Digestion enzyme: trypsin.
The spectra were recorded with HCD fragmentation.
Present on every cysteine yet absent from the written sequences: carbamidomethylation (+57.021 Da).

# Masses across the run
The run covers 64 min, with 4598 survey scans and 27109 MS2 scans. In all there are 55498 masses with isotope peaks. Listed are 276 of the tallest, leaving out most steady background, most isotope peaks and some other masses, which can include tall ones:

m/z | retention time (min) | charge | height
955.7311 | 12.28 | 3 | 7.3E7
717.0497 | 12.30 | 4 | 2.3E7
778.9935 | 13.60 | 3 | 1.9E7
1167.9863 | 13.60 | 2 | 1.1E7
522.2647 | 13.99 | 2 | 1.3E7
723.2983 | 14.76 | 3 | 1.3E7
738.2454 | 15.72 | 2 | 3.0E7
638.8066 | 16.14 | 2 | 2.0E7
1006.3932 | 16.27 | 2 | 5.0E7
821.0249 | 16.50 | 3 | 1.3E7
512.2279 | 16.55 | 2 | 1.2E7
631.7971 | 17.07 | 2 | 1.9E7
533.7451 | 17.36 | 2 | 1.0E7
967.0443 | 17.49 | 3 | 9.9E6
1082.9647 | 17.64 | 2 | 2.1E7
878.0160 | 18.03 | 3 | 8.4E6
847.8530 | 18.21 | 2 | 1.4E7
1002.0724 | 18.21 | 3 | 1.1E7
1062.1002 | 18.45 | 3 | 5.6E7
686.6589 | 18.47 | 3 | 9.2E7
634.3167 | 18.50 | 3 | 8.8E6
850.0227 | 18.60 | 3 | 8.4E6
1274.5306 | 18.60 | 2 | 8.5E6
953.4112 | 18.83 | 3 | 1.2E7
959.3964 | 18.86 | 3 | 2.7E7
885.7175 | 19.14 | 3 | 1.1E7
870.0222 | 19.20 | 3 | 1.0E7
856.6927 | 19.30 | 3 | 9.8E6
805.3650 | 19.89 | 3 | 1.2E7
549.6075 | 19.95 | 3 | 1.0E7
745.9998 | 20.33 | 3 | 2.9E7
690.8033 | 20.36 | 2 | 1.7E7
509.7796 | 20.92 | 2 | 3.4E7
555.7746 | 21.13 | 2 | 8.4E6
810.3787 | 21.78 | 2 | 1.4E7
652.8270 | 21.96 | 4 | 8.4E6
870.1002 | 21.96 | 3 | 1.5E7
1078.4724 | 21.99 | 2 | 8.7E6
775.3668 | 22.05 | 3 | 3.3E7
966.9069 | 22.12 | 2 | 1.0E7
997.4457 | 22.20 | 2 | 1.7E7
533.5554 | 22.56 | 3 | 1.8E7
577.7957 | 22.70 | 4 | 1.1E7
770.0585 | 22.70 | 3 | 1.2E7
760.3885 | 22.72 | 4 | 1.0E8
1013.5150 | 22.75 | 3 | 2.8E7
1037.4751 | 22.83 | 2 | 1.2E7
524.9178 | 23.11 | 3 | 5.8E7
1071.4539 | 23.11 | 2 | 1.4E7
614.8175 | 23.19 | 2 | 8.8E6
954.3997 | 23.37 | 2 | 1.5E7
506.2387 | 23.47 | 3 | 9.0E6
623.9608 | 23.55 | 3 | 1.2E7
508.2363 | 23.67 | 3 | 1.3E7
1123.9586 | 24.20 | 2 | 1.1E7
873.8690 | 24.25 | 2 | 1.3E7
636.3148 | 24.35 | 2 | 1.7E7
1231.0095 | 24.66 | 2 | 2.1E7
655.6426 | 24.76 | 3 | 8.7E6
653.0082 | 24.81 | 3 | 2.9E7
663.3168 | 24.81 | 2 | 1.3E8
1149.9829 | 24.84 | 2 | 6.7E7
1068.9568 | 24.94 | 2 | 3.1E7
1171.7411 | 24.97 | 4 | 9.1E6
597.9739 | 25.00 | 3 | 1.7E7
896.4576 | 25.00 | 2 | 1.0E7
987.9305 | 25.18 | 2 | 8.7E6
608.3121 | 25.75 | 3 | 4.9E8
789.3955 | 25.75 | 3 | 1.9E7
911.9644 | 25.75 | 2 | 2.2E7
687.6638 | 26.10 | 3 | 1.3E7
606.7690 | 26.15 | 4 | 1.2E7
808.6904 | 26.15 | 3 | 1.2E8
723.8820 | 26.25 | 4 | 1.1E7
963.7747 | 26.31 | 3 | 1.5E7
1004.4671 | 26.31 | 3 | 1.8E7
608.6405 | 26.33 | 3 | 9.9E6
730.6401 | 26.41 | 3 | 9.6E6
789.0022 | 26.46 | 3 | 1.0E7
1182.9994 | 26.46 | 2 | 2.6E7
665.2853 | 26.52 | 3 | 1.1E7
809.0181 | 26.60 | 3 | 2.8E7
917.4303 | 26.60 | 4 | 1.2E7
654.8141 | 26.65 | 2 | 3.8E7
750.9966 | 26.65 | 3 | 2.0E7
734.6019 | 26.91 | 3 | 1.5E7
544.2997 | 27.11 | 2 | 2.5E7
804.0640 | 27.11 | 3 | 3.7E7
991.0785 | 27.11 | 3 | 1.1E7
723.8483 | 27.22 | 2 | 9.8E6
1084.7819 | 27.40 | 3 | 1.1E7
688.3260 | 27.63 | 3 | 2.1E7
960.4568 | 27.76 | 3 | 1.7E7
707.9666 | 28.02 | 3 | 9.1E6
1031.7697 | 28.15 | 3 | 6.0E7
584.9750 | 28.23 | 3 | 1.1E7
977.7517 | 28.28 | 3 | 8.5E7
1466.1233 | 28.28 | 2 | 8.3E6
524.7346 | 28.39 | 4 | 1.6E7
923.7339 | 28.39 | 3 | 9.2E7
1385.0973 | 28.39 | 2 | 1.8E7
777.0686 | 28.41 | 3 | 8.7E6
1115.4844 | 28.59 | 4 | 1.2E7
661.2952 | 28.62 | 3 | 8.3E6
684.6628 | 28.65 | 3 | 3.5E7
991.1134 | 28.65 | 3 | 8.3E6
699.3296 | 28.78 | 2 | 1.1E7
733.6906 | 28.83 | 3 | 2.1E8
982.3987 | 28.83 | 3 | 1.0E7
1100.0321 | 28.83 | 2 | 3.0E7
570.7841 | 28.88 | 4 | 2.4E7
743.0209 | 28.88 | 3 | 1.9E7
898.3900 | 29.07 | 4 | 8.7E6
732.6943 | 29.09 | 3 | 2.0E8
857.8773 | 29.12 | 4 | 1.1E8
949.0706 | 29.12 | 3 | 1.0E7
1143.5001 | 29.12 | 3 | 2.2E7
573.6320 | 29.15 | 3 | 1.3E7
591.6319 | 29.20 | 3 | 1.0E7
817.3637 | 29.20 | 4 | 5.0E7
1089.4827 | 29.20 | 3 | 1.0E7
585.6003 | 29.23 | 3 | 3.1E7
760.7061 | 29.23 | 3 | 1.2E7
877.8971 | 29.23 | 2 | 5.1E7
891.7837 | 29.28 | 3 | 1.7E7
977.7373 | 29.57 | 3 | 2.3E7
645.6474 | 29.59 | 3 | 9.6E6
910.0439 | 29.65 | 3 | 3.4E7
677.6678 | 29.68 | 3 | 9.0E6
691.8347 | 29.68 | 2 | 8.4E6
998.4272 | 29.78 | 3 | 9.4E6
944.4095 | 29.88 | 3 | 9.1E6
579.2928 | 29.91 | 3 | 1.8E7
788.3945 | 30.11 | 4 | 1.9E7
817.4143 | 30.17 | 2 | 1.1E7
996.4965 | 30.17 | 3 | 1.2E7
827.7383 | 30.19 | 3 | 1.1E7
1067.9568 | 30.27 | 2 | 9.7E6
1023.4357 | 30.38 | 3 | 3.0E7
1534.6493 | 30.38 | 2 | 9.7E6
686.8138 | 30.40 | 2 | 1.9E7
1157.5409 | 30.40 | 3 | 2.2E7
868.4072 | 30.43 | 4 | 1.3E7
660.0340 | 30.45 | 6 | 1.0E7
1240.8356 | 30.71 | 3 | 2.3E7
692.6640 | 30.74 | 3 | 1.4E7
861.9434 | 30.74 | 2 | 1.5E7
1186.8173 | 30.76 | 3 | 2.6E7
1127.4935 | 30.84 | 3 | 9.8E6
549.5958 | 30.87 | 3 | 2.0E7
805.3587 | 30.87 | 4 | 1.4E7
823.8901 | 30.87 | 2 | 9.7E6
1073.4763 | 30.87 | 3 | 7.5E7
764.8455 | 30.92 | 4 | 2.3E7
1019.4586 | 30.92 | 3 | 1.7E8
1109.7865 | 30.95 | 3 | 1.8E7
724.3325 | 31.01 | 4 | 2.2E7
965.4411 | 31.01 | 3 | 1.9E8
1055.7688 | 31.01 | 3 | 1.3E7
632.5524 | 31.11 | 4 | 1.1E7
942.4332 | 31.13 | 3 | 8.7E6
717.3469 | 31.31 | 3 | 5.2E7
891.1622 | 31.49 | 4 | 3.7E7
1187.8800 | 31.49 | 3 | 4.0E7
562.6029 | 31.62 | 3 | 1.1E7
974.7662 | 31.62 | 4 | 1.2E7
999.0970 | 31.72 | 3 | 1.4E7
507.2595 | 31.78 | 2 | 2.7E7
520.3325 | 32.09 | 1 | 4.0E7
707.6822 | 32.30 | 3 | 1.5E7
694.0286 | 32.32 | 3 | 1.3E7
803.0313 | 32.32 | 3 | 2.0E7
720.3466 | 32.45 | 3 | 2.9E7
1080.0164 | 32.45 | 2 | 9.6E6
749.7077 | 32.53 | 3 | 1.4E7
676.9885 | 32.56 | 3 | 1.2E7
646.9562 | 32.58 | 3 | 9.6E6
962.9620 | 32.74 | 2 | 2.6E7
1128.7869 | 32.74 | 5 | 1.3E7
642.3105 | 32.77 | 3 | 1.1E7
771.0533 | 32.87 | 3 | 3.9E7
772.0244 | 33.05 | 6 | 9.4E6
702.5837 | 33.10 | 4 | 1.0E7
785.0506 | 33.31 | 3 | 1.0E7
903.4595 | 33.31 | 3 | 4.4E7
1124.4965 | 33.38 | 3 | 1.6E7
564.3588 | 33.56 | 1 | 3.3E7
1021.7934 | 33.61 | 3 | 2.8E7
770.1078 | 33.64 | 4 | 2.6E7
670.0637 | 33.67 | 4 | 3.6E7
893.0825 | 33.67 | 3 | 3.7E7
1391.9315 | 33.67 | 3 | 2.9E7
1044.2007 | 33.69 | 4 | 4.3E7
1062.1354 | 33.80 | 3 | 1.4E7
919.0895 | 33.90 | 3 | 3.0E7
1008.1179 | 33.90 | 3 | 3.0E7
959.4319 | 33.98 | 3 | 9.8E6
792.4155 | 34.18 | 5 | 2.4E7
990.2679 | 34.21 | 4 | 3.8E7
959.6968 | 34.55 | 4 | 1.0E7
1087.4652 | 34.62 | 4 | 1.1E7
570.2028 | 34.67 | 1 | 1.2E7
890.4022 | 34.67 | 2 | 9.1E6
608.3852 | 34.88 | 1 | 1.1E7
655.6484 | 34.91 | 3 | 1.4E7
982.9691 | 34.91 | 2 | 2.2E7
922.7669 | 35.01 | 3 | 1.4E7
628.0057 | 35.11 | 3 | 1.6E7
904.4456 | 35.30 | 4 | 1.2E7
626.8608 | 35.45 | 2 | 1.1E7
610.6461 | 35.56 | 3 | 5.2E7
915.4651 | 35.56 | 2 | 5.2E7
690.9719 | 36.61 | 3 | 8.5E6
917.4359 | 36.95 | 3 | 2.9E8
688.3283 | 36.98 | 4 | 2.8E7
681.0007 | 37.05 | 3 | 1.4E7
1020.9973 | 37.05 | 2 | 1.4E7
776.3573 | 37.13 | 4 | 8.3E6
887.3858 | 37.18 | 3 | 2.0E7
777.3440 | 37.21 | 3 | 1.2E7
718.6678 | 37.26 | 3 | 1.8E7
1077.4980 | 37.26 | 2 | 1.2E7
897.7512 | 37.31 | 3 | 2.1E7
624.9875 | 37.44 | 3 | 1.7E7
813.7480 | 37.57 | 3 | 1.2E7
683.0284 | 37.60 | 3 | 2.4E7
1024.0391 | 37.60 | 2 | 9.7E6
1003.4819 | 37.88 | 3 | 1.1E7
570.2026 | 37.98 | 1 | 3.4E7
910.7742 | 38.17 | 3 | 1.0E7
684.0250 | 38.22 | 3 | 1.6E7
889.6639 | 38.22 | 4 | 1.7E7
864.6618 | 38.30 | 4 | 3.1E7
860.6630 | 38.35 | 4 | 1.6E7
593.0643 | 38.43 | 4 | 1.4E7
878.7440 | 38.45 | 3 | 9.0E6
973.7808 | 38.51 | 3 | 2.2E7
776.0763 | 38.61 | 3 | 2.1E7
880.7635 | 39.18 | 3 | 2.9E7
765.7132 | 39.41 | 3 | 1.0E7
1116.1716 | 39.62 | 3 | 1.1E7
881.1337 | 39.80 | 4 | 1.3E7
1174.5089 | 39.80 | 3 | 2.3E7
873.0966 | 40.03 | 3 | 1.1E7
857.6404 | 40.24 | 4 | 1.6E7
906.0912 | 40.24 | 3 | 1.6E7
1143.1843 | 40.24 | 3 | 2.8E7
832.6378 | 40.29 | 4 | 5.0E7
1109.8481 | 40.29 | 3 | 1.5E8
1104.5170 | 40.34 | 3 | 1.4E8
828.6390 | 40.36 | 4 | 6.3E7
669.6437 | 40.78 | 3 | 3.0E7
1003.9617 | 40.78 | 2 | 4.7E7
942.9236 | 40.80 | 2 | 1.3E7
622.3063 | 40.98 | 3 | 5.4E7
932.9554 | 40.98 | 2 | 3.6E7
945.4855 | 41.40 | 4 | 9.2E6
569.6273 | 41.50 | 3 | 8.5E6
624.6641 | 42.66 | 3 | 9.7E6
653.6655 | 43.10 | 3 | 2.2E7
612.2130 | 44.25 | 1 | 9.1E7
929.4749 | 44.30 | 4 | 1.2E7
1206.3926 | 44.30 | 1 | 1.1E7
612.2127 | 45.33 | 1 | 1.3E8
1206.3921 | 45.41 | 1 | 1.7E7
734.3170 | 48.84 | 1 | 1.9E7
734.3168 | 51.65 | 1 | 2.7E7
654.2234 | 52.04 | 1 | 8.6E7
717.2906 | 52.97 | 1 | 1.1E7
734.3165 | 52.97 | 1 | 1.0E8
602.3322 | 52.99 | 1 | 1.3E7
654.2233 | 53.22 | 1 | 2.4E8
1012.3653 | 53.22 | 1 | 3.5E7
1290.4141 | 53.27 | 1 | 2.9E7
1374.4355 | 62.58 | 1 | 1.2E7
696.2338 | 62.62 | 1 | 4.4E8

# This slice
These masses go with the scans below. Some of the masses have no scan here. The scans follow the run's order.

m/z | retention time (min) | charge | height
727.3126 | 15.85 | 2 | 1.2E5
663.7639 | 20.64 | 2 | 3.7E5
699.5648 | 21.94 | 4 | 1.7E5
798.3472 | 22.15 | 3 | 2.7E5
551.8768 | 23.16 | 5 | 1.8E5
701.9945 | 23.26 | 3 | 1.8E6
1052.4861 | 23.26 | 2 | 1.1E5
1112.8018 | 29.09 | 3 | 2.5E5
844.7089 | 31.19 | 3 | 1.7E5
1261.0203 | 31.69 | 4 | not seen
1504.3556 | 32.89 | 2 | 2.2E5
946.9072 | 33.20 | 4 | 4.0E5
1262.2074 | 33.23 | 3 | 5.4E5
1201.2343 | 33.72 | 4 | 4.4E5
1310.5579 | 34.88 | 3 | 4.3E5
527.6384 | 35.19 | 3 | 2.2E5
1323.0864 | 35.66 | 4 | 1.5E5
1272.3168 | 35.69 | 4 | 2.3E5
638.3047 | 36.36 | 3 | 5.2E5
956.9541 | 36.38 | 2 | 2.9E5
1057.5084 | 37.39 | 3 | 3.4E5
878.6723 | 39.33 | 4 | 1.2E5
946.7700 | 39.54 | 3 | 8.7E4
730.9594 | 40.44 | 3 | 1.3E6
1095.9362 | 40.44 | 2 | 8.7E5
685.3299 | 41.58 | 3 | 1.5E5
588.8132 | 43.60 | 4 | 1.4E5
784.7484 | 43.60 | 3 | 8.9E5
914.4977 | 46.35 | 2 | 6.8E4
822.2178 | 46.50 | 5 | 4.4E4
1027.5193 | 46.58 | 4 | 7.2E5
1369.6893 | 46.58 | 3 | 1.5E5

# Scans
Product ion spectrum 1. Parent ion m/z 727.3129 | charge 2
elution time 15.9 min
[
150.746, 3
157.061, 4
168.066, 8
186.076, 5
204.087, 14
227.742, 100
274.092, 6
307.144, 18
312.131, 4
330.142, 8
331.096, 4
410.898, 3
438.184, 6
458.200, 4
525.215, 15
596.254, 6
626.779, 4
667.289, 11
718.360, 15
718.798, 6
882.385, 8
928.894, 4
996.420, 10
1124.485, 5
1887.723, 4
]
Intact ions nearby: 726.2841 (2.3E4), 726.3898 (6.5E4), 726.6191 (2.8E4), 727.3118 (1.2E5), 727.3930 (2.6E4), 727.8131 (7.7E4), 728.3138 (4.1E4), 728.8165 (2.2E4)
Assigned peaks: 307.144 = y2 | 312.131 = b3-H2O | 330.142 = b3 | 438.184 = y3 | 458.200 = b4 | 525.215 = y4 | 596.254 = y5 | 626.779 = y11++ | 667.289 = y6 | 718.798 = prec-NH3++ | 882.385 = y8 | 996.420 = y9 | 1124.485 = y10
Ranking:
1. NSQQNSQAASMCK - secure, 99%

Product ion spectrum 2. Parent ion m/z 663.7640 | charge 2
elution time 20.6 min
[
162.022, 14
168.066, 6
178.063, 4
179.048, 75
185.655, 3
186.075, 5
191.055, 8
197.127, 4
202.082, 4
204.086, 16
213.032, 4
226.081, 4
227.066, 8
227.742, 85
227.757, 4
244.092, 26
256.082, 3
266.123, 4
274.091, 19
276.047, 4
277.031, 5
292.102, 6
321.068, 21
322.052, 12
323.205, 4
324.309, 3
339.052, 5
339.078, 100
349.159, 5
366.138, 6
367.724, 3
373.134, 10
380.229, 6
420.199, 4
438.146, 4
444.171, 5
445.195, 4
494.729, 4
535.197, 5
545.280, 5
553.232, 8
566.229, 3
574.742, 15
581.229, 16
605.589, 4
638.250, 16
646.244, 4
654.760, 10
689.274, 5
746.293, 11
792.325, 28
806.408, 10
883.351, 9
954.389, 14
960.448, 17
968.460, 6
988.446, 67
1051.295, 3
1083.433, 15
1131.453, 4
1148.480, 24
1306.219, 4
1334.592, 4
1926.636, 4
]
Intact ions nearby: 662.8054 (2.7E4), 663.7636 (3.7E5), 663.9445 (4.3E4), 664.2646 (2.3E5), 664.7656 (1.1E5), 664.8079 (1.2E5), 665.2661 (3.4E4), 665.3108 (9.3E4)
Assigned peaks: 179.048 = y1 | 197.127 = PV internal | 226.081 = b2-H2O | 227.066 = b2-NH3 | 244.092 = b2 | 266.123 = AHG internal | 321.068 = y2-H2O | 339.078 = y2 | 349.159 = HGPG internal | 373.134 = b3 | 438.146 = y3 | 444.171 = b4 | 445.195 = b9++ | 494.729 = b10++ | 535.197 = y4 | 553.232 = a5 | 566.229 = b11-NH3++ | 574.742 = b11++ | 581.229 = b5 | 638.250 = b6 | 654.760 = prec-H2O++ | 689.274 = y6 | 746.293 = y7 | 792.325 = b8 | 883.351 = y8 | 954.389 = y9 | 960.448 = a10 | 988.446 = b10 | 1083.433 = y10 | 1131.453 = b11-NH3 | 1148.480 = b11
Ranking:
1. DQEAHGPGPVCC - secure, 99%

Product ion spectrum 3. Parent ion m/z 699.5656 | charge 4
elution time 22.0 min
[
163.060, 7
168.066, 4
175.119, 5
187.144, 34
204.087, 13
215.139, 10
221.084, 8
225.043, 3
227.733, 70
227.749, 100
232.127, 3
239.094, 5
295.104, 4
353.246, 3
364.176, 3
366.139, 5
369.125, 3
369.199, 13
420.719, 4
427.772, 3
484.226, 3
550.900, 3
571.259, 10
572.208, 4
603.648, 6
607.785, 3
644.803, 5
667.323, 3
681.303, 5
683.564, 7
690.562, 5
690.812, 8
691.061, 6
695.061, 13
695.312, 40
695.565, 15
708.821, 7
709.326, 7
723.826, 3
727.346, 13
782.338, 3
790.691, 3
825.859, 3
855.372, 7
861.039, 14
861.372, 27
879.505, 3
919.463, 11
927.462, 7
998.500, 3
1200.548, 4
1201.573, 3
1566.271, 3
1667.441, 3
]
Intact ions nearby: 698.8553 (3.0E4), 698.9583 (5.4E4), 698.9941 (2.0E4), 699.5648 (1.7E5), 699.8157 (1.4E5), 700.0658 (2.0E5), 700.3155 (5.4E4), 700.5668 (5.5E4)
Assigned peaks: 175.119 = y1 | 187.144 = a2 | 215.139 = b2 | 364.176 = y7++ | 369.199 = y3 | 420.719 = y8++ | 484.226 = y4 | 550.900 = y16+++ | 571.259 = y5 | 607.785 = b13-H2O++ | 681.303 = b14-H2O++ | 683.564 = prec-CH4SO++++ | 695.061 = prec-H2O++++ | 695.312 = prec-NH3++++ | 695.565 = prec-NH3++++ 13C | 708.821 = y14++ | 709.326 = y14++ 13C | 727.346 = y7 | 782.338 = y15++ | 825.859 = y16++ | 855.372 = b26+++ | 861.039 = y26+++ | 861.372 = y26+++ 13C | 927.462 = y9 | 998.500 = y10 | 1200.548 = y12
Ranking:
1. TITSAHSTSTGTSM(ox)ESDSASLGVSDHGR - secure, 99%

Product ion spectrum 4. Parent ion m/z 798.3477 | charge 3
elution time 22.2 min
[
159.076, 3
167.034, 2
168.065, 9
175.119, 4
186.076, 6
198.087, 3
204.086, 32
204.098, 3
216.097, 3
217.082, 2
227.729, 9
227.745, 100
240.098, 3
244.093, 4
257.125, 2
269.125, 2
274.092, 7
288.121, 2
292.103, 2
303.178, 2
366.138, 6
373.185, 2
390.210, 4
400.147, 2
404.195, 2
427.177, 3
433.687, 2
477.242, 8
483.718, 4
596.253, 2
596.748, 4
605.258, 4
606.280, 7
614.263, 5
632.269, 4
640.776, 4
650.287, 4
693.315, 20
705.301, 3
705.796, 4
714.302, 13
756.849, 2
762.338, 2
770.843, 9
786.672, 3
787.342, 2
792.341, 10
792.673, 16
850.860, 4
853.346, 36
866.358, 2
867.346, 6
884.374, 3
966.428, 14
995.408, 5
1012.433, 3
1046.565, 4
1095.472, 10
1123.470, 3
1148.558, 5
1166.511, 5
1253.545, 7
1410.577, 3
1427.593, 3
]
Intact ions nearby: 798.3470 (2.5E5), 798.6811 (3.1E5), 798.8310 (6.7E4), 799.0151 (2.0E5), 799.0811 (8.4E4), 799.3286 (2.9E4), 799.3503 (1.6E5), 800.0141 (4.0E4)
Assigned peaks: 159.076 = SA internal | 175.119 = y1 | 216.097 = a2 | 217.082 = TD internal | 244.093 = b2 | 257.125 = QQ internal | 288.121 = SAE internal | 303.178 = y2 | 373.185 = y3-NH3 | 390.210 = y3 | 400.147 = b4-H2O | 427.177 = y7++ | 433.687 = b8-H2O++ | 477.242 = y4 | 483.718 = y8++ | 605.258 = b11-H2O++ | 606.280 = y5 | 614.263 = b11++ | 640.776 = b12-H2O++ | 650.287 = b6-H2O | 693.315 = y6 | 705.301 = b13-H2O++ | 705.796 = b13-NH3++ | 714.302 = b13++ | 762.338 = b14-NH3++ | 770.843 = b14++ | 792.341 = prec-H2O+++ | 792.673 = prec-NH3+++ | 850.860 = b15++ | 853.346 = y7 | 866.358 = b8-H2O | 867.346 = b8-NH3 | 884.374 = b8 | 966.428 = y8 | 995.408 = b9-NH3 | 1012.433 = b9 | 1095.472 = y9 | 1123.470 = b10-NH3 | 1166.511 = y10 | 1253.545 = y11 | 1410.577 = b13-NH3 | 1427.593 = b13
Ranking:
1. QDSSLHTDQQSAEICSESSQR - secure, 99%

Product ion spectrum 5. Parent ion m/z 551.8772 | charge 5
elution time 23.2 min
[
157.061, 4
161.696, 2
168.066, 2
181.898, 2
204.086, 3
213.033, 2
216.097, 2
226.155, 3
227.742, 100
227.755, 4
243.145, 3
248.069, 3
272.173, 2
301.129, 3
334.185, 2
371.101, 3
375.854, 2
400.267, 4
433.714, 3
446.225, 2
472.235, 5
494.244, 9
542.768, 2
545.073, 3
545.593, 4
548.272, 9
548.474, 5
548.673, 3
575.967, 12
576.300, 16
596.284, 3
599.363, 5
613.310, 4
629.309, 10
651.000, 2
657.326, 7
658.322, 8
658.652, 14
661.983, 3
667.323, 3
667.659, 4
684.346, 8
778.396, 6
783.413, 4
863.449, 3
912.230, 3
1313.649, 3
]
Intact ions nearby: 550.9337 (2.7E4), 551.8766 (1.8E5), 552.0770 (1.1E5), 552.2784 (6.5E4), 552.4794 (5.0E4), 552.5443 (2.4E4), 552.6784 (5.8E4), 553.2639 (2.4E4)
Assigned peaks: 272.173 = y2 | 400.267 = y3 | 548.272 = prec-H2O^5 | 548.474 = prec-NH3^5 | 548.673 = prec-NH3^5 13C | 575.967 = y16+++ | 576.300 = y16+++ 13C | 596.284 = b5-NH3 | 599.363 = y5 | 613.310 = b5 | 629.309 = y17+++ | 657.326 = y12++ | 658.322 = y18+++ | 658.652 = y18+++ 13C | 667.323 = b6-NH3 | 684.346 = b6 | 778.396 = y14++ | 783.413 = b7 | 863.449 = y16++ | 1313.649 = y12
Ranking:
1. QIHYAAVSCGLNKPGTENSEAQKPR - probable, 90%

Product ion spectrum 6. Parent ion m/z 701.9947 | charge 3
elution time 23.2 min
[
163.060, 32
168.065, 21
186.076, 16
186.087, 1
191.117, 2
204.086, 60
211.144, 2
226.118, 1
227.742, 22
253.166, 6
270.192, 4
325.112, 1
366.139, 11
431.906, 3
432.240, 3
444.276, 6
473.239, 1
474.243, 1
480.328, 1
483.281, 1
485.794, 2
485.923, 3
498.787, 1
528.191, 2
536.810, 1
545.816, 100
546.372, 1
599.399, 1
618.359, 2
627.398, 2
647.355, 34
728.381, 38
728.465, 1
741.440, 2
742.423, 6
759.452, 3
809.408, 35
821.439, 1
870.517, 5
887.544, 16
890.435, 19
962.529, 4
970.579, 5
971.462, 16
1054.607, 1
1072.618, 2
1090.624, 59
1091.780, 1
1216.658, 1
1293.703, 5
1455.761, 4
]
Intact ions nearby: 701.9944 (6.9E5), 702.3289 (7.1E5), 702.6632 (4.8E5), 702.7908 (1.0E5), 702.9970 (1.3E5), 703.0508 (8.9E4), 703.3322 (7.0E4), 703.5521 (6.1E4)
Assigned peaks: 168.065 = ox HexNAc-2H2O | 186.076 = ox HexNAc-H2O | 204.086 = ox HexNAc | 211.144 = PL internal | 253.166 = b2-NH3 | 270.192 = b2 | 366.139 = ox HexHexNAc | 431.906 = Y2+++ | 432.240 = Y2+++ 13C | 444.276 = Y0++ | 480.328 = b4 | 485.923 = Y3+++ | 528.191 = ox Hex2HexNAc | 545.816 = Y1++ | 599.399 = a5 | 618.359 = y5 | 627.398 = b5 | 647.355 = Y2++ | 728.381 = Y3++ | 741.440 = b6 | 809.408 = Y4++ | 887.544 = Y0 | 890.435 = Y5++ | 1090.624 = Y1 | 1293.703 = Y2 | 1455.761 = Y3
Ranking:
1. LRPLFN(HexNAc2Hex5)K - probable, 90%

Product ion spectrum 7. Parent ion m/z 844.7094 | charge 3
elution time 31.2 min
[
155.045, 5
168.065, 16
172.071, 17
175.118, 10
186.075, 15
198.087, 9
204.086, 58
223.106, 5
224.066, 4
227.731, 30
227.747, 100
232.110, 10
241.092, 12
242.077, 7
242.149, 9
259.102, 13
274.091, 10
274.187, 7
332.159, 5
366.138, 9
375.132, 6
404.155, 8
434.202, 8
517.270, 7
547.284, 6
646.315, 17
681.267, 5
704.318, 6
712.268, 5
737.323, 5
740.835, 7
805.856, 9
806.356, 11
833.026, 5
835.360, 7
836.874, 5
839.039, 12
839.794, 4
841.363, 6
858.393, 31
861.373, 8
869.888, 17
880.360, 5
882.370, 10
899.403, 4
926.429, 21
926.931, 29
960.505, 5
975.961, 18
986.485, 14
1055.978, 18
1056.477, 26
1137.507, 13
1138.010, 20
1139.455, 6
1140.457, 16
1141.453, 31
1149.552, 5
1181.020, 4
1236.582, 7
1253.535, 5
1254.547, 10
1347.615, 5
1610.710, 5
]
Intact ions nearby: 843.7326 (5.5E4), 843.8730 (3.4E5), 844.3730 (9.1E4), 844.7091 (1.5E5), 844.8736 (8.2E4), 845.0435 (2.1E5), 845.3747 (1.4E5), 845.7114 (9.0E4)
Assigned peaks: 155.045 = b2-NH3 | 172.071 = b2 | 175.118 = y1 | 241.092 = b3-H2O | 242.077 = b3-NH3 | 259.102 = b3 | 274.187 = y2 | 375.132 = QMD internal | 404.155 = b4-H2O | 517.270 = y4 | 646.315 = y5 | 681.267 = b6 | 805.856 = y13++ | 806.356 = y13++ 13C | 839.039 = prec-NH3+++ | 841.363 = y7-NH3 | 858.393 = y7 | 861.373 = y14-NH3++ | 869.888 = y14++ | 926.429 = y15++ | 926.931 = y15++ 13C | 975.961 = y16++ | 986.485 = y8 | 1055.978 = y17++ | 1056.477 = y17++ 13C | 1137.507 = y18++ | 1138.010 = y18++ 13C | 1149.552 = y9 | 1181.020 = y19++ | 1236.582 = y10 | 1347.615 = y11-NH3 | 1610.710 = y13
Ranking:
1. NGSYCVLQMDQSYKPDENEVR - secure, 99%

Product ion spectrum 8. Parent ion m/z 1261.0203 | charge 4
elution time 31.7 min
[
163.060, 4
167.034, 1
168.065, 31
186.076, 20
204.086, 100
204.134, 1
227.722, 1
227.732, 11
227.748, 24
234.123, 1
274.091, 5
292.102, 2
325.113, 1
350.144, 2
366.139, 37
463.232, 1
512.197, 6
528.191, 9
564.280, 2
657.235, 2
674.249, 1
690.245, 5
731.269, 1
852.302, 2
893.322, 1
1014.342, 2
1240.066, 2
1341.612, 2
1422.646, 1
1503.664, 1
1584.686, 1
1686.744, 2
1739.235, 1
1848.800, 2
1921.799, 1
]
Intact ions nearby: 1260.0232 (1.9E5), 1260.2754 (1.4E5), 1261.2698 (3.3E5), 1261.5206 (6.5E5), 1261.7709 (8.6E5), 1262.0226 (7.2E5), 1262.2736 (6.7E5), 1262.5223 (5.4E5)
Assigned peaks: nothing assigned
Ranking: unidentified

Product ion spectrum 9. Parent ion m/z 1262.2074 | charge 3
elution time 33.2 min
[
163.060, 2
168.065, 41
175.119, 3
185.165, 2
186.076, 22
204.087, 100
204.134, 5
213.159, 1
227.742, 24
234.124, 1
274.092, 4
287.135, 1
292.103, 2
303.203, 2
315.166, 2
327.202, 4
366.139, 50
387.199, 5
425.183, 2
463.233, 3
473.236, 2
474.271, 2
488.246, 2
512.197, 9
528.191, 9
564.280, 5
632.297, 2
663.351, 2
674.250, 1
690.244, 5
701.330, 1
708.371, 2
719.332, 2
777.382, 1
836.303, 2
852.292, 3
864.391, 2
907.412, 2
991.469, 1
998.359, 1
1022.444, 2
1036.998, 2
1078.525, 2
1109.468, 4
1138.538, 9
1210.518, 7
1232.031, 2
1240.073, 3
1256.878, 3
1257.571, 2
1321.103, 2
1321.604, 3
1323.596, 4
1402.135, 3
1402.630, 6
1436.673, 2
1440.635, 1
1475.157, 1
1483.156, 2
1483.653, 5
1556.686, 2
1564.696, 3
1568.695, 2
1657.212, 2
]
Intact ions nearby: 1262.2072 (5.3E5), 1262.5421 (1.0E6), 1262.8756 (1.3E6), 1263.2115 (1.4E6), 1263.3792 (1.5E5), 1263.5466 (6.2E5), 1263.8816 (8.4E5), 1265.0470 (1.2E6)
Assigned peaks: 168.065 = ox HexNAc-2H2O | 185.165 = a2 | 186.076 = ox HexNAc-H2O | 204.087 = ox HexNAc | 204.134 = y2 | 213.159 = b2 | 303.203 = y3 | 315.166 = NVT internal | 327.202 = b3 | 366.139 = ox HexHexNAc | 425.183 = NFY internal | 463.233 = y4 | 474.271 = b4 | 512.197 = ox HexHexNAcFuc | 528.191 = ox Hex2HexNAc | 564.280 = y5 | 663.351 = y6 | 708.371 = b6 | 1036.998 = Y0++ | 1078.525 = b10 | 1138.538 = Y1++ | 1240.073 = Y2++ | 1321.103 = Y3++ | 1321.604 = Y3++ 13C | 1402.135 = Y4++ | 1402.630 = Y4++ 13C | 1436.673 = y14 | 1483.156 = Y5++ | 1483.653 = Y5++ 13C
Ranking:
1. VINFYAGANQSMNVTCVGK plus an N-glycan near 1712 Da; its composition is open - probable, 90%

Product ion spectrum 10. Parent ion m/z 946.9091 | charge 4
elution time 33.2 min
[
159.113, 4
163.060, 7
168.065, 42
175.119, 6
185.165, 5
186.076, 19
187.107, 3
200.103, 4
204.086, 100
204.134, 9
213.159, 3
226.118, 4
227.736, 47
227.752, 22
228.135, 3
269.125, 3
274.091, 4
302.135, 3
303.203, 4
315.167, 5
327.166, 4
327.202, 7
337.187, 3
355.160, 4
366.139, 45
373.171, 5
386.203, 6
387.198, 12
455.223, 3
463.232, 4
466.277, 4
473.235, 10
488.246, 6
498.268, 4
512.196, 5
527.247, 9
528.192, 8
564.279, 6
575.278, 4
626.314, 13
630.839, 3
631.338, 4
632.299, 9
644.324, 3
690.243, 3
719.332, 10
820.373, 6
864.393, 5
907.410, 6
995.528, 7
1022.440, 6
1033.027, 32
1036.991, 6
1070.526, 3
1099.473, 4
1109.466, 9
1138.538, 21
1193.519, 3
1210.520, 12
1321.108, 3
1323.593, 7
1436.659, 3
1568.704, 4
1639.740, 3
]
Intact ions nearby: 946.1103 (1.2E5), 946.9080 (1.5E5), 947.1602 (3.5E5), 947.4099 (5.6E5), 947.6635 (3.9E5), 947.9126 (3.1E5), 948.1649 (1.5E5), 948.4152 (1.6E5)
Assigned peaks: 168.065 = ox HexNAc-2H2O | 185.165 = a2 | 186.076 = ox HexNAc-H2O | 187.107 = y2-NH3 | 200.103 = AGA internal | 204.086 = ox HexNAc | 204.134 = y2 | 213.159 = b2 | 228.135 = IN internal | 303.203 = y3 | 315.167 = NVT internal | 327.202 = b3 | 366.139 = ox HexHexNAc | 463.232 = y4 | 512.196 = ox HexHexNAcFuc | 528.192 = ox Hex2HexNAc | 564.279 = y5 | 1036.991 = Y0++ | 1138.538 = Y1++ | 1321.108 = Y3++ | 1436.659 = y14
Ranking:
1. VINFYAGANQSMNVTCVGK, glycosylated (about 1712 Da of glycan, composition uncertain) - probable, 90%

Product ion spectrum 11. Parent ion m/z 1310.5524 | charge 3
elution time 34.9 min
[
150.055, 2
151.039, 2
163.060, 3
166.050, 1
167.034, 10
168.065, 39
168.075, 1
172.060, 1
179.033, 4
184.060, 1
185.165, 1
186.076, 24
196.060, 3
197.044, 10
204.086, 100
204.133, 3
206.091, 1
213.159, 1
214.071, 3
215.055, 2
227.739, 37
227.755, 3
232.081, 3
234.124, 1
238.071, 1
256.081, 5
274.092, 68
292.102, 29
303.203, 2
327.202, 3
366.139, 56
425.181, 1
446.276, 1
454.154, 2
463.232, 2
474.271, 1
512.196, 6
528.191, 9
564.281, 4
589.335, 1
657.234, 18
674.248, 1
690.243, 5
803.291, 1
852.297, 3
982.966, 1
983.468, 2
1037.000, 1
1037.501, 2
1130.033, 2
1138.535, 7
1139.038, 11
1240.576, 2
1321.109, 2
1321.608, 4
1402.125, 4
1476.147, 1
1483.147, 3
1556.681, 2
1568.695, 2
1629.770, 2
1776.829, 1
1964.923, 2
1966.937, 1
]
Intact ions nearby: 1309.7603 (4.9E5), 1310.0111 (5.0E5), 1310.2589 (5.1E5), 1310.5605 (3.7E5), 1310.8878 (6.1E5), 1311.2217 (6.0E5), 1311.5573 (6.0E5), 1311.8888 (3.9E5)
Assigned peaks: 168.065 = ox HexNAc-2H2O | 185.165 = a2 | 186.076 = ox HexNAc-H2O | 204.086 = ox HexNAc | 204.133 = y2 | 213.159 = b2 | 274.092 = ox NeuAc-H2O | 292.102 = ox NeuAc | 303.203 = y3 | 327.202 = b3 | 366.139 = ox HexHexNAc | 425.181 = NFY internal | 446.276 = a4 | 463.232 = y4 | 474.271 = b4 | 512.196 = ox HexHexNAcFuc | 528.191 = ox Hex2HexNAc | 564.281 = y5 | 657.234 = ox HexHexNAcNeuAc | 1037.000 = Y0++ | 1037.501 = Y0++ 13C | 1138.535 = Y1++ | 1139.038 = Y1++ 13C | 1321.109 = Y3++ | 1321.608 = Y3++ 13C | 1402.125 = Y4++ | 1483.147 = Y5++
Ranking:
1. VINFYAGANQSMNVTCVGK plus an N-glycan of composition HexNAc3Hex5Fuc1NeuAc1 (+1856.656 Da), site not determined - probable, 90%

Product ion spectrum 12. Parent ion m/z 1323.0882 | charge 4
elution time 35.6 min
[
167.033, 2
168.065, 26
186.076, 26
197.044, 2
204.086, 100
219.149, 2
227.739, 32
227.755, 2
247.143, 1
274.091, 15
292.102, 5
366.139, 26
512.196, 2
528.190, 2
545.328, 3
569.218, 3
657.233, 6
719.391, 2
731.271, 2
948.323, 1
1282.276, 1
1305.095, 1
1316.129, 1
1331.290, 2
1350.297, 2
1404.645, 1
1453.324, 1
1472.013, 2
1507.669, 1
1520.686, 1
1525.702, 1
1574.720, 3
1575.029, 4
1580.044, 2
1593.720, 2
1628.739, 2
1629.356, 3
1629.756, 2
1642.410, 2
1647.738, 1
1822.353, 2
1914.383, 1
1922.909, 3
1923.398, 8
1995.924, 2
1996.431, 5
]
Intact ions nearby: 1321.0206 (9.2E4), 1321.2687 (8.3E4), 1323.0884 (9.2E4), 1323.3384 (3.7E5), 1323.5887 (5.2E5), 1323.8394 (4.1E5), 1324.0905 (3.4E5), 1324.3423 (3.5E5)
Assigned peaks: nothing assigned
Ranking: no confident match

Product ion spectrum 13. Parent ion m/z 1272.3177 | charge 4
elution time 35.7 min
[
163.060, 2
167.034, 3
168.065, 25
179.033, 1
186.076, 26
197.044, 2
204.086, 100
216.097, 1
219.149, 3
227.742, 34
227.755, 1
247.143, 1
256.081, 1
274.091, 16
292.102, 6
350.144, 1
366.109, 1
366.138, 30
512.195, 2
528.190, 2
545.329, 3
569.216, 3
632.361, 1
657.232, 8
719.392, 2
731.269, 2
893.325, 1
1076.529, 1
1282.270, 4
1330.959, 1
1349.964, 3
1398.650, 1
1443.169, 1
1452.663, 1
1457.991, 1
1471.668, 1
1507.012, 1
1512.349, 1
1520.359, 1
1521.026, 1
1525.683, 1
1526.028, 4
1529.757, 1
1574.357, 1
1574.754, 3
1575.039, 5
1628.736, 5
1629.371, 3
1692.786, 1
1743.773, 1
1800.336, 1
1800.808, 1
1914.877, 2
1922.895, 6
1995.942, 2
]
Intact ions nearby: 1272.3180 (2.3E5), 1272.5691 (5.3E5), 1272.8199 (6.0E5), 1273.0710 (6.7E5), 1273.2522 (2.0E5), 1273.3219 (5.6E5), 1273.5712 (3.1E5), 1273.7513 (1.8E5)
Assigned peaks: nothing assigned
Ranking: no peptide assigned

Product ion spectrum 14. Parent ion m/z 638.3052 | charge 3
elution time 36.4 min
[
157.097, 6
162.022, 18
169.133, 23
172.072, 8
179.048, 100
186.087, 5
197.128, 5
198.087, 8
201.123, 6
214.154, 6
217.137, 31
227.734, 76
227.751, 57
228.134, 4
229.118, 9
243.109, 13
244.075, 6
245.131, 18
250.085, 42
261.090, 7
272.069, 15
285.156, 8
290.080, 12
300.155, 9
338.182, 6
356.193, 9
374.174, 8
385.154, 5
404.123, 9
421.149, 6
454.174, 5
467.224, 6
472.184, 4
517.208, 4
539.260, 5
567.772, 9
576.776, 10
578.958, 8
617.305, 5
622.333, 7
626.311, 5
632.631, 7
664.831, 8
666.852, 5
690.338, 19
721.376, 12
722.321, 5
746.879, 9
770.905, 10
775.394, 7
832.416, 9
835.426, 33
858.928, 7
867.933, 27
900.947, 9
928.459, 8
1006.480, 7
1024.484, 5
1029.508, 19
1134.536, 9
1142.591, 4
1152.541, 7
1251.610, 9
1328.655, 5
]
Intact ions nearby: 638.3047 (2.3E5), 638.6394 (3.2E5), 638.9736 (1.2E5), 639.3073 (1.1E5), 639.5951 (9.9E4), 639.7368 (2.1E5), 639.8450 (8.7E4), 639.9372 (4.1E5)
Assigned peaks: 157.097 = VG internal | 172.072 = GN internal | 179.048 = y1 | 186.087 = GQ internal | 201.123 = IS internal | 228.134 = VQ internal | 243.109 = GNA internal | 250.085 = y2 | 272.069 = b2-H2O | 285.156 = VGQ internal | 290.080 = b2 | 338.182 = SIH internal | 356.193 = VGQA internal | 385.154 = b3-H2O | 404.123 = y4-NH3 | 421.149 = y4 | 472.184 = b4-H2O | 517.208 = y5-NH3 | 539.260 = b10-H2O++ | 567.772 = b11-H2O++ | 576.776 = b11++ | 617.305 = b12-H2O++ | 626.311 = b12++ | 632.631 = prec-NH3+++ | 690.338 = b13++ | 722.321 = b6-H2O | 746.879 = b14++ | 775.394 = b15++ | 832.416 = b16++ | 858.928 = b17-H2O++ | 867.933 = b17++ | 1006.480 = b9-H2O | 1024.484 = b9 | 1134.536 = b11-H2O | 1152.541 = b11 | 1251.610 = b12
Ranking:
1. ECISIHVGQAGVQIGNAC - secure, 99%

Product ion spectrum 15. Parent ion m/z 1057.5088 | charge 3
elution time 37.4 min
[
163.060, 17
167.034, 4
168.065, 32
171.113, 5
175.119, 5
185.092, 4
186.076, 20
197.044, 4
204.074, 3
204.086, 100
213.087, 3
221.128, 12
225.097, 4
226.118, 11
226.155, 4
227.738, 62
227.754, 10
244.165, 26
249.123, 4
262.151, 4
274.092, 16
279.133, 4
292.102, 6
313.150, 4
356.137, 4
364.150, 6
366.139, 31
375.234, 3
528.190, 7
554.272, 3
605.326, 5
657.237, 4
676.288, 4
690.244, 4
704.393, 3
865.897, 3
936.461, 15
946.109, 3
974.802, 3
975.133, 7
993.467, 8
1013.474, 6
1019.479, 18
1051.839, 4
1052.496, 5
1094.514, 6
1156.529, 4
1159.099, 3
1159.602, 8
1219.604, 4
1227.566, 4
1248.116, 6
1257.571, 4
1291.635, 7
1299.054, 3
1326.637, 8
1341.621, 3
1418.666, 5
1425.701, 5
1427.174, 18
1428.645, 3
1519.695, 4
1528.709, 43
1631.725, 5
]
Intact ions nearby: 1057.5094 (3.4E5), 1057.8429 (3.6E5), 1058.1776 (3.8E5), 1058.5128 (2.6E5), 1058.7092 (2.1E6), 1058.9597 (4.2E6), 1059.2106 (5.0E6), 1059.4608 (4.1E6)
Assigned peaks: 221.128 = a2 | 226.155 = y2-H2O | 244.165 = y2 | 249.123 = b2 | 364.150 = b3 | 676.288 = b6 | 936.461 = y27+++ | 974.802 = y28+++ | 975.133 = y28+++ 13C | 1051.839 = prec-NH3+++ | 1219.604 = y23++ | 1248.116 = y24++ | 1291.635 = y25++
Ranking:
1. TFDPQSGPQNSSDILEHTDITTGSDLGIPK - uncertain, 60%

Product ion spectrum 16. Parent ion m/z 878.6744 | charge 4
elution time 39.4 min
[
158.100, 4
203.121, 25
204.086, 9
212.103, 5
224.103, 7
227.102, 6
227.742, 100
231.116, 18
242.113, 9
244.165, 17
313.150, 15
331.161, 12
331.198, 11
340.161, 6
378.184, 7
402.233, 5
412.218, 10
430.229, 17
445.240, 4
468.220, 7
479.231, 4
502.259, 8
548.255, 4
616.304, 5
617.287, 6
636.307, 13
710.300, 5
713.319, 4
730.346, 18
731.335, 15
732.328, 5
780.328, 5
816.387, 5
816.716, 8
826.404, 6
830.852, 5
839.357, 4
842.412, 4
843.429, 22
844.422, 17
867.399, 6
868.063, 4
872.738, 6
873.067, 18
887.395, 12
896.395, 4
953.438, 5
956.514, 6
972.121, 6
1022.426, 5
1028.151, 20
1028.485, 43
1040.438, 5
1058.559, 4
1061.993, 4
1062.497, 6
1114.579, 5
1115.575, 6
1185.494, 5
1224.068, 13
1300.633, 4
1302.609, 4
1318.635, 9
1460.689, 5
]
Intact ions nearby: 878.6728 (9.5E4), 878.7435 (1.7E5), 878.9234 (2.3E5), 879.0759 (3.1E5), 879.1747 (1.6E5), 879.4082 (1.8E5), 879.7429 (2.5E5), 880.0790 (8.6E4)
Assigned peaks: 242.113 = b3-H2O | 313.150 = b4-H2O | 331.161 = b4 | 340.161 = PNQ internal | 402.233 = a5 | 412.218 = b5-H2O | 430.229 = b5 | 468.220 = PNQQ internal | 636.307 = PAPNQQ internal | 730.346 = y12++ | 816.387 = y20+++ | 816.716 = y20+++ 13C | 842.412 = y7 | 953.438 = y8-H2O | 972.121 = y24+++ | 1028.151 = y26+++ | 1028.485 = y26+++ 13C | 1224.068 = y20++
Ranking:
1. ATSAVPAPNQQPEVFCNQIFINNEWHDAVSK - uncertain, 60%

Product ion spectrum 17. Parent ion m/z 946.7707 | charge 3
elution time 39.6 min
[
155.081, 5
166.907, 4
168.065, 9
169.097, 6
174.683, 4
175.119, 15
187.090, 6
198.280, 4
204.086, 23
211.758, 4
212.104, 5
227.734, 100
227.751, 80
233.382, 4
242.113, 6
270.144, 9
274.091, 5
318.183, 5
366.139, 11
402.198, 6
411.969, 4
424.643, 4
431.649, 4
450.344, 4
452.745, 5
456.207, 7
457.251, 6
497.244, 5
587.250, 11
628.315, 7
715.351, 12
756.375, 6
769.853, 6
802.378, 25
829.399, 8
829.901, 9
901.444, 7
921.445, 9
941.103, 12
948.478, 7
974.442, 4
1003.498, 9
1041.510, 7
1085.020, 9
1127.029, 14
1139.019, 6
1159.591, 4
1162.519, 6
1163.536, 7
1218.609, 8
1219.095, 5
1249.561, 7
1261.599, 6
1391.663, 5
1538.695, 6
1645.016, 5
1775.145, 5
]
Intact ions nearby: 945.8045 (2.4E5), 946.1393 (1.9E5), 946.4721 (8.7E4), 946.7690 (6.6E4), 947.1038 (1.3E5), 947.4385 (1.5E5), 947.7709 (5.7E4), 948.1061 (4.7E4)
Assigned peaks: 175.119 = y1 | 212.104 = GPG internal | 270.144 = PAT internal | 318.183 = VFA internal | 457.251 = y4 | 497.244 = y5-NH3 | 587.250 = b6 | 628.315 = y6 | 715.351 = y7 | 769.853 = y15++ | 802.378 = y8 | 901.444 = y9 | 941.103 = prec-NH3+++ | 1162.519 = y11 | 1249.561 = y12 | 1538.695 = y15
Ranking:
1. ADMPATPNFQQVFAASCTVSSNGPGQR - probable, 90%

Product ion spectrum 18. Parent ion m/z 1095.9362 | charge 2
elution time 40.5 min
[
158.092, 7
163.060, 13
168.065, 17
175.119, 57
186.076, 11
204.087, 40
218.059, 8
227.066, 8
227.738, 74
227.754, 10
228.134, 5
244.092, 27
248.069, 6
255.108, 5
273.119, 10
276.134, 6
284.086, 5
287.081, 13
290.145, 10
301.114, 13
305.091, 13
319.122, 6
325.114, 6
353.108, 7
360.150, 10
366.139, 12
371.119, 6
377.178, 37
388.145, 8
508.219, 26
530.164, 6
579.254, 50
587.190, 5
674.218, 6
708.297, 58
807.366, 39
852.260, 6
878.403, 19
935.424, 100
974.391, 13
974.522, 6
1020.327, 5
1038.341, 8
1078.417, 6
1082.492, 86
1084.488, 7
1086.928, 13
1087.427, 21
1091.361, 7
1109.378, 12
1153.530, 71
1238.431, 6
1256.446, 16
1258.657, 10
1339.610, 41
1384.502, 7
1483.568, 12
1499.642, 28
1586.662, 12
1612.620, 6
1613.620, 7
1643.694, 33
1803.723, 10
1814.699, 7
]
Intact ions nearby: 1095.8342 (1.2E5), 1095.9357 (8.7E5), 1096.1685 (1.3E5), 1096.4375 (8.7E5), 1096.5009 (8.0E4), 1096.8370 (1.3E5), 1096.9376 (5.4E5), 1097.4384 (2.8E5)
Assigned peaks: 158.092 = y1-NH3 | 175.119 = y1 | 218.059 = CG internal | 227.066 = b2-NH3 | 228.134 = GAV internal | 244.092 = b2 | 248.069 = SC internal | 273.119 = a3 | 276.134 = AFG internal | 284.086 = b3-NH3 | 287.081 = GSC-H2O internal | 290.145 = y2 | 301.114 = b3 | 305.091 = GSC internal | 360.150 = y3-NH3 | 371.119 = b4-NH3 | 377.178 = y3 | 388.145 = b4 | 508.219 = y4 | 530.164 = b5-H2O | 579.254 = y5 | 587.190 = b6-H2O | 674.218 = b7-H2O | 708.297 = y6 | 807.366 = y7 | 852.260 = b8 | 878.403 = y8 | 935.424 = y9 | 974.391 = y18++ | 1020.327 = b9-H2O | 1038.341 = b9 | 1082.492 = y10 | 1086.928 = prec-H2O++ | 1087.427 = prec-NH3++ | 1091.361 = b10-H2O | 1109.378 = b10 | 1153.530 = y11 | 1238.431 = b11-H2O | 1256.446 = b11 | 1339.610 = y12 | 1384.502 = b13 | 1483.568 = b14 | 1499.642 = y13 | 1586.662 = y14 | 1612.620 = b15 | 1613.620 = b15 13C | 1643.694 = y15 | 1803.723 = y16 | 1814.699 = b17
Ranking:
1. DQGSCGSCWAFGAVEAMSDR - secure, 99%

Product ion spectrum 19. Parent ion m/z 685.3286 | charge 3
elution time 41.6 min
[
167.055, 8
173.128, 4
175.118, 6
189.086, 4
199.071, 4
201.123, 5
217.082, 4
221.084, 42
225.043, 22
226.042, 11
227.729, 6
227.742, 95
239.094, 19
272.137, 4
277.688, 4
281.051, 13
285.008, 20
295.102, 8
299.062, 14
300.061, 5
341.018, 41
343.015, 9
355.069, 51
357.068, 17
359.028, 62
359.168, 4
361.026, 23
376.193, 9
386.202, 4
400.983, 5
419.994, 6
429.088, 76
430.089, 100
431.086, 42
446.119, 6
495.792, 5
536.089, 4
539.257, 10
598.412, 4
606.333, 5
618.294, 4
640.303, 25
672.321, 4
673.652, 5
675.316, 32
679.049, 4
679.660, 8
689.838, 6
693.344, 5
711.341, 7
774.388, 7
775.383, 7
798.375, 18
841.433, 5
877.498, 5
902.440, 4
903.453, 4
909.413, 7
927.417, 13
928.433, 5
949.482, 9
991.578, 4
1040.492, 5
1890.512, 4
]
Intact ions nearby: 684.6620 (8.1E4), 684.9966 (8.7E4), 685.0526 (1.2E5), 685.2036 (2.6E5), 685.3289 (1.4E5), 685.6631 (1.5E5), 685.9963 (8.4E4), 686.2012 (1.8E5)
Assigned peaks: 175.118 = y1 | 272.137 = y2-NH3 | 359.168 = y3-NH3 | 376.193 = y3 | 539.257 = y4 | 640.303 = y5 | 693.344 = b6 | 711.341 = y6 | 798.375 = y7 | 902.440 = y16++ | 909.413 = y8-H2O | 927.417 = y8 | 1040.492 = y9
Ranking:
1. YSESLLFSSLESATYSNR - probable, 90%

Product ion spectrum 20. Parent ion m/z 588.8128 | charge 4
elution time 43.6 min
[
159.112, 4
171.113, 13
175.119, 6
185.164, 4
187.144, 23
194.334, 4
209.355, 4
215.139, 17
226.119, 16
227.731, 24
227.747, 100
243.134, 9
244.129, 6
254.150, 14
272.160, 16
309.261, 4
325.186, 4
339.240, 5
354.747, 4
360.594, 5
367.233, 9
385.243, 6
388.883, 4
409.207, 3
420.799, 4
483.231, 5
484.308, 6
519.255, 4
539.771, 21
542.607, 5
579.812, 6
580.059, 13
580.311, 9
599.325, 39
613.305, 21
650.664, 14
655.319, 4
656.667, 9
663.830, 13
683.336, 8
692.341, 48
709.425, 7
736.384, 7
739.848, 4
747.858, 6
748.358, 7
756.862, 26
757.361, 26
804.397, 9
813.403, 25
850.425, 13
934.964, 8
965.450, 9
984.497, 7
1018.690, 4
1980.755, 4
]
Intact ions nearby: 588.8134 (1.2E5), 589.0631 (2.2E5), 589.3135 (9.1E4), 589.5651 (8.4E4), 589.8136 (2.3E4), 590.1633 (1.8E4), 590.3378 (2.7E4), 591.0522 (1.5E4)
Assigned peaks: 171.113 = b2 | 175.119 = y1 | 187.144 = LT-CO internal | 215.139 = LT internal | 226.119 = PQ internal | 243.134 = LE internal | 244.129 = VGS internal | 254.150 = b3-H2O | 272.160 = b3 | 367.233 = b4-H2O | 385.243 = b4 | 409.207 = y10+++ | 483.231 = y8++ | 484.308 = b5 | 539.771 = y9++ | 542.607 = y14+++ | 599.325 = y5 | 613.305 = y10++ | 655.319 = y11-NH3++ | 656.667 = y18+++ | 663.830 = y11++ | 683.336 = y12-H2O++ | 692.341 = y12++ | 709.425 = b8-H2O | 736.384 = y6 | 747.858 = y13-H2O++ | 748.358 = y13-H2O++ 13C | 756.862 = y13++ | 757.361 = y13++ 13C | 804.397 = y14-H2O++ | 813.403 = y14++ | 850.425 = y7 | 934.964 = y17++ | 965.450 = y8 | 984.497 = y18++
Ranking:
1. GLTIVGSVLEGTFLDNHPQAQR - secure, 99%

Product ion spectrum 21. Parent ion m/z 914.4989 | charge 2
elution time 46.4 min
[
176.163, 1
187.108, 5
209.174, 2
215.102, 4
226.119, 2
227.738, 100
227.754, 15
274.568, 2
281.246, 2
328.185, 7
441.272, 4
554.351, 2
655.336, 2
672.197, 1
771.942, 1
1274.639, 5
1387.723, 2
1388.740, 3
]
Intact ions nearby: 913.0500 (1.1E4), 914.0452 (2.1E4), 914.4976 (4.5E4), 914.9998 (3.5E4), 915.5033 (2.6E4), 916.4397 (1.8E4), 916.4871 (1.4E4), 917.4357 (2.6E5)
Assigned peaks: 187.108 = a2 | 215.102 = b2 | 328.185 = b3 | 441.272 = b4 | 554.351 = b5 | 1274.639 = y13 | 1387.723 = y14
Ranking:
1. DVLILGGGDGGILCEIVK - uncertain, 60%

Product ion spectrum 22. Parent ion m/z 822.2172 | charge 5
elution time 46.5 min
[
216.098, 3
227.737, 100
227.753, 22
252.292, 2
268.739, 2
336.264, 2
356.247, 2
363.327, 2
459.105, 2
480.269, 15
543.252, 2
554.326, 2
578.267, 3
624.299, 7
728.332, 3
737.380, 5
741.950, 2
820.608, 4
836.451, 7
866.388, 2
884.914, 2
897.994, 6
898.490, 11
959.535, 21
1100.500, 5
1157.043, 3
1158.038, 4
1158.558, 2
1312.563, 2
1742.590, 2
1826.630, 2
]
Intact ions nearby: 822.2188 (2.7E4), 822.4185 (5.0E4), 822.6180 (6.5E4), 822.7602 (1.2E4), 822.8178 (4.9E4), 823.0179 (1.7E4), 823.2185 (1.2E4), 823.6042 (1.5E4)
Assigned peaks: 216.098 = b2 | 480.269 = y8++ | 578.267 = b10++ | 897.994 = y17++ | 898.490 = y17++ 13C | 959.535 = y8 | 1100.500 = b21++ | 1157.043 = b22++
Ranking:
1. SQQQKPEEEAVSSSQSPAATEIPGPLGSDLVPPLPFFNK - uncertain, 60%

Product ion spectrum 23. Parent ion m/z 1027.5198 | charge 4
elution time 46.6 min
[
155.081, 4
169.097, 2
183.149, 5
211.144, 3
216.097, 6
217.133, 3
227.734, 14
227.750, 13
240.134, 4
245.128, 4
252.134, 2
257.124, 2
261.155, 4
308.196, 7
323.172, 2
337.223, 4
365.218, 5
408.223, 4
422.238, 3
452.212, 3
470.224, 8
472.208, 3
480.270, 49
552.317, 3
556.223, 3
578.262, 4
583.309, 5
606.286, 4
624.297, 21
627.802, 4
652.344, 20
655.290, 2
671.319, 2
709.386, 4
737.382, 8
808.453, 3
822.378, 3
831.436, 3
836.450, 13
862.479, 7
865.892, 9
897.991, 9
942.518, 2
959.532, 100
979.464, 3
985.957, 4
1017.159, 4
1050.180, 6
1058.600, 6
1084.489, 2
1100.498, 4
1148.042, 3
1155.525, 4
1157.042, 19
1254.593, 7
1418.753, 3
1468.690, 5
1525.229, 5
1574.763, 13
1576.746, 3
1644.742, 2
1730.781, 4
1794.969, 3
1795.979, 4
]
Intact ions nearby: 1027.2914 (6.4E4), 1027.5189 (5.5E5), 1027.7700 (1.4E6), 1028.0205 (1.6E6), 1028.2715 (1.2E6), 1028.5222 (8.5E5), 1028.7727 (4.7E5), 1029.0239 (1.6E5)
Assigned peaks: 155.081 = PG internal | 169.097 = PA internal | 183.149 = IP-CO internal | 211.144 = IP internal | 216.097 = b2 | 217.133 = PF-CO internal | 240.134 = PAA internal | 245.128 = PF internal | 252.134 = PGP internal | 257.124 = QQ internal | 261.155 = y2 | 308.196 = PPL internal | 365.218 = IPGP internal | 408.223 = y3 | 422.238 = PGPLG internal | 470.224 = PAATE internal | 480.270 = y8++ | 552.317 = PPLPF internal | 556.223 = PEEEA internal | 578.262 = b10++ | 583.309 = PAATEI internal | 627.802 = b11++ | 652.344 = y5 | 655.290 = PEEEAV internal | 671.319 = b12++ | 822.378 = b15++ | 862.479 = y7 | 865.892 = b16++ | 897.991 = y17++ | 959.532 = y8 | 1058.600 = y9 | 1084.489 = b9 | 1100.498 = b21++ | 1148.042 = b22-H2O++ | 1155.525 = b10 | 1157.042 = b22++ | 1254.593 = b11 | 1468.690 = b29++ | 1525.229 = b30++ | 1574.763 = b31++ | 1730.781 = b16 | 1794.969 = y17 | 1795.979 = y17 13C
Ranking:
1. SQQQKPEEEAVSSSQSPAATEIPGPLGSDLVPPLPFFNK - probable, 90%

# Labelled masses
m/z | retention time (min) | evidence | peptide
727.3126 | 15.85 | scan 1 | NSQQNSQAASMCK
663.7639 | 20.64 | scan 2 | DQEAHGPGPVCC
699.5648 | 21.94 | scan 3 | TITSAHSTSTGTSM(ox)ESDSASLGVSDHGR
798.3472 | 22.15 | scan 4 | QDSSLHTDQQSAEICSESSQR
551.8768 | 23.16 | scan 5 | QIHYAAVSCGLNKPGTENSEAQKPR
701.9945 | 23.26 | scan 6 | LRPLFN(HexNAc2Hex5)K
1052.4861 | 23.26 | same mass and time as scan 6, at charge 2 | LRPLFN(HexNAc2Hex5)K
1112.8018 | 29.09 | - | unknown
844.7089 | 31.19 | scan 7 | NGSYCVLQMDQSYKPDENEVR
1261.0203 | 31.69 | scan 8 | unknown
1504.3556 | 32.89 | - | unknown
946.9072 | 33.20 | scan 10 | VINFYAGANQSMNVTCVGK carrying about 1712 Da of N-glycan of unsettled composition
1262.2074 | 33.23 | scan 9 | VINFYAGANQSMNVTCVGK, glycosylated (about 1712 Da of glycan, composition uncertain)
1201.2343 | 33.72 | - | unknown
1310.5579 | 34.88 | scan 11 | VINFYAGANQSMNVTCVGK and an N-glycan of composition HexNAc3Hex5Fuc1NeuAc1 (+1856.656 Da), position not fixed by the fragments
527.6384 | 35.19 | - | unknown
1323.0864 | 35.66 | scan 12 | unknown
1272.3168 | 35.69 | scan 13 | unknown
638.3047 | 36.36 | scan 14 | ECISIHVGQAGVQIGNAC
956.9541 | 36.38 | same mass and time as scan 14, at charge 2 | ECISIHVGQAGVQIGNAC
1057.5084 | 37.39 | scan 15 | TFDPQSGPQNSSDILEHTDITTGSDLGIPK (uncertain)
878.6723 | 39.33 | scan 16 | ATSAVPAPNQQPEVFCNQIFINNEWHDAVSK (uncertain)
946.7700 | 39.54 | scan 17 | ADMPATPNFQQVFAASCTVSSNGPGQR
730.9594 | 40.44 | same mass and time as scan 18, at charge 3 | DQGSCGSCWAFGAVEAMSDR
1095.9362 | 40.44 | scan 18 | DQGSCGSCWAFGAVEAMSDR
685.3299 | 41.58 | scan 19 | YSESLLFSSLESATYSNR
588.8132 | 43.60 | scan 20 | GLTIVGSVLEGTFLDNHPQAQR
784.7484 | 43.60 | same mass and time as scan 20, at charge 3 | GLTIVGSVLEGTFLDNHPQAQR
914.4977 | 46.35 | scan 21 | DVLILGGGDGGILCEIVK (uncertain)
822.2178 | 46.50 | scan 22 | SQQQKPEEEAVSSSQSPAATEIPGPLGSDLVPPLPFFNK (uncertain)
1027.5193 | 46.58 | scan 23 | SQQQKPEEEAVSSSQSPAATEIPGPLGSDLVPPLPFFNK
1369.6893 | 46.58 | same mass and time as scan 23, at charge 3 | SQQQKPEEEAVSSSQSPAATEIPGPLGSDLVPPLPFFNK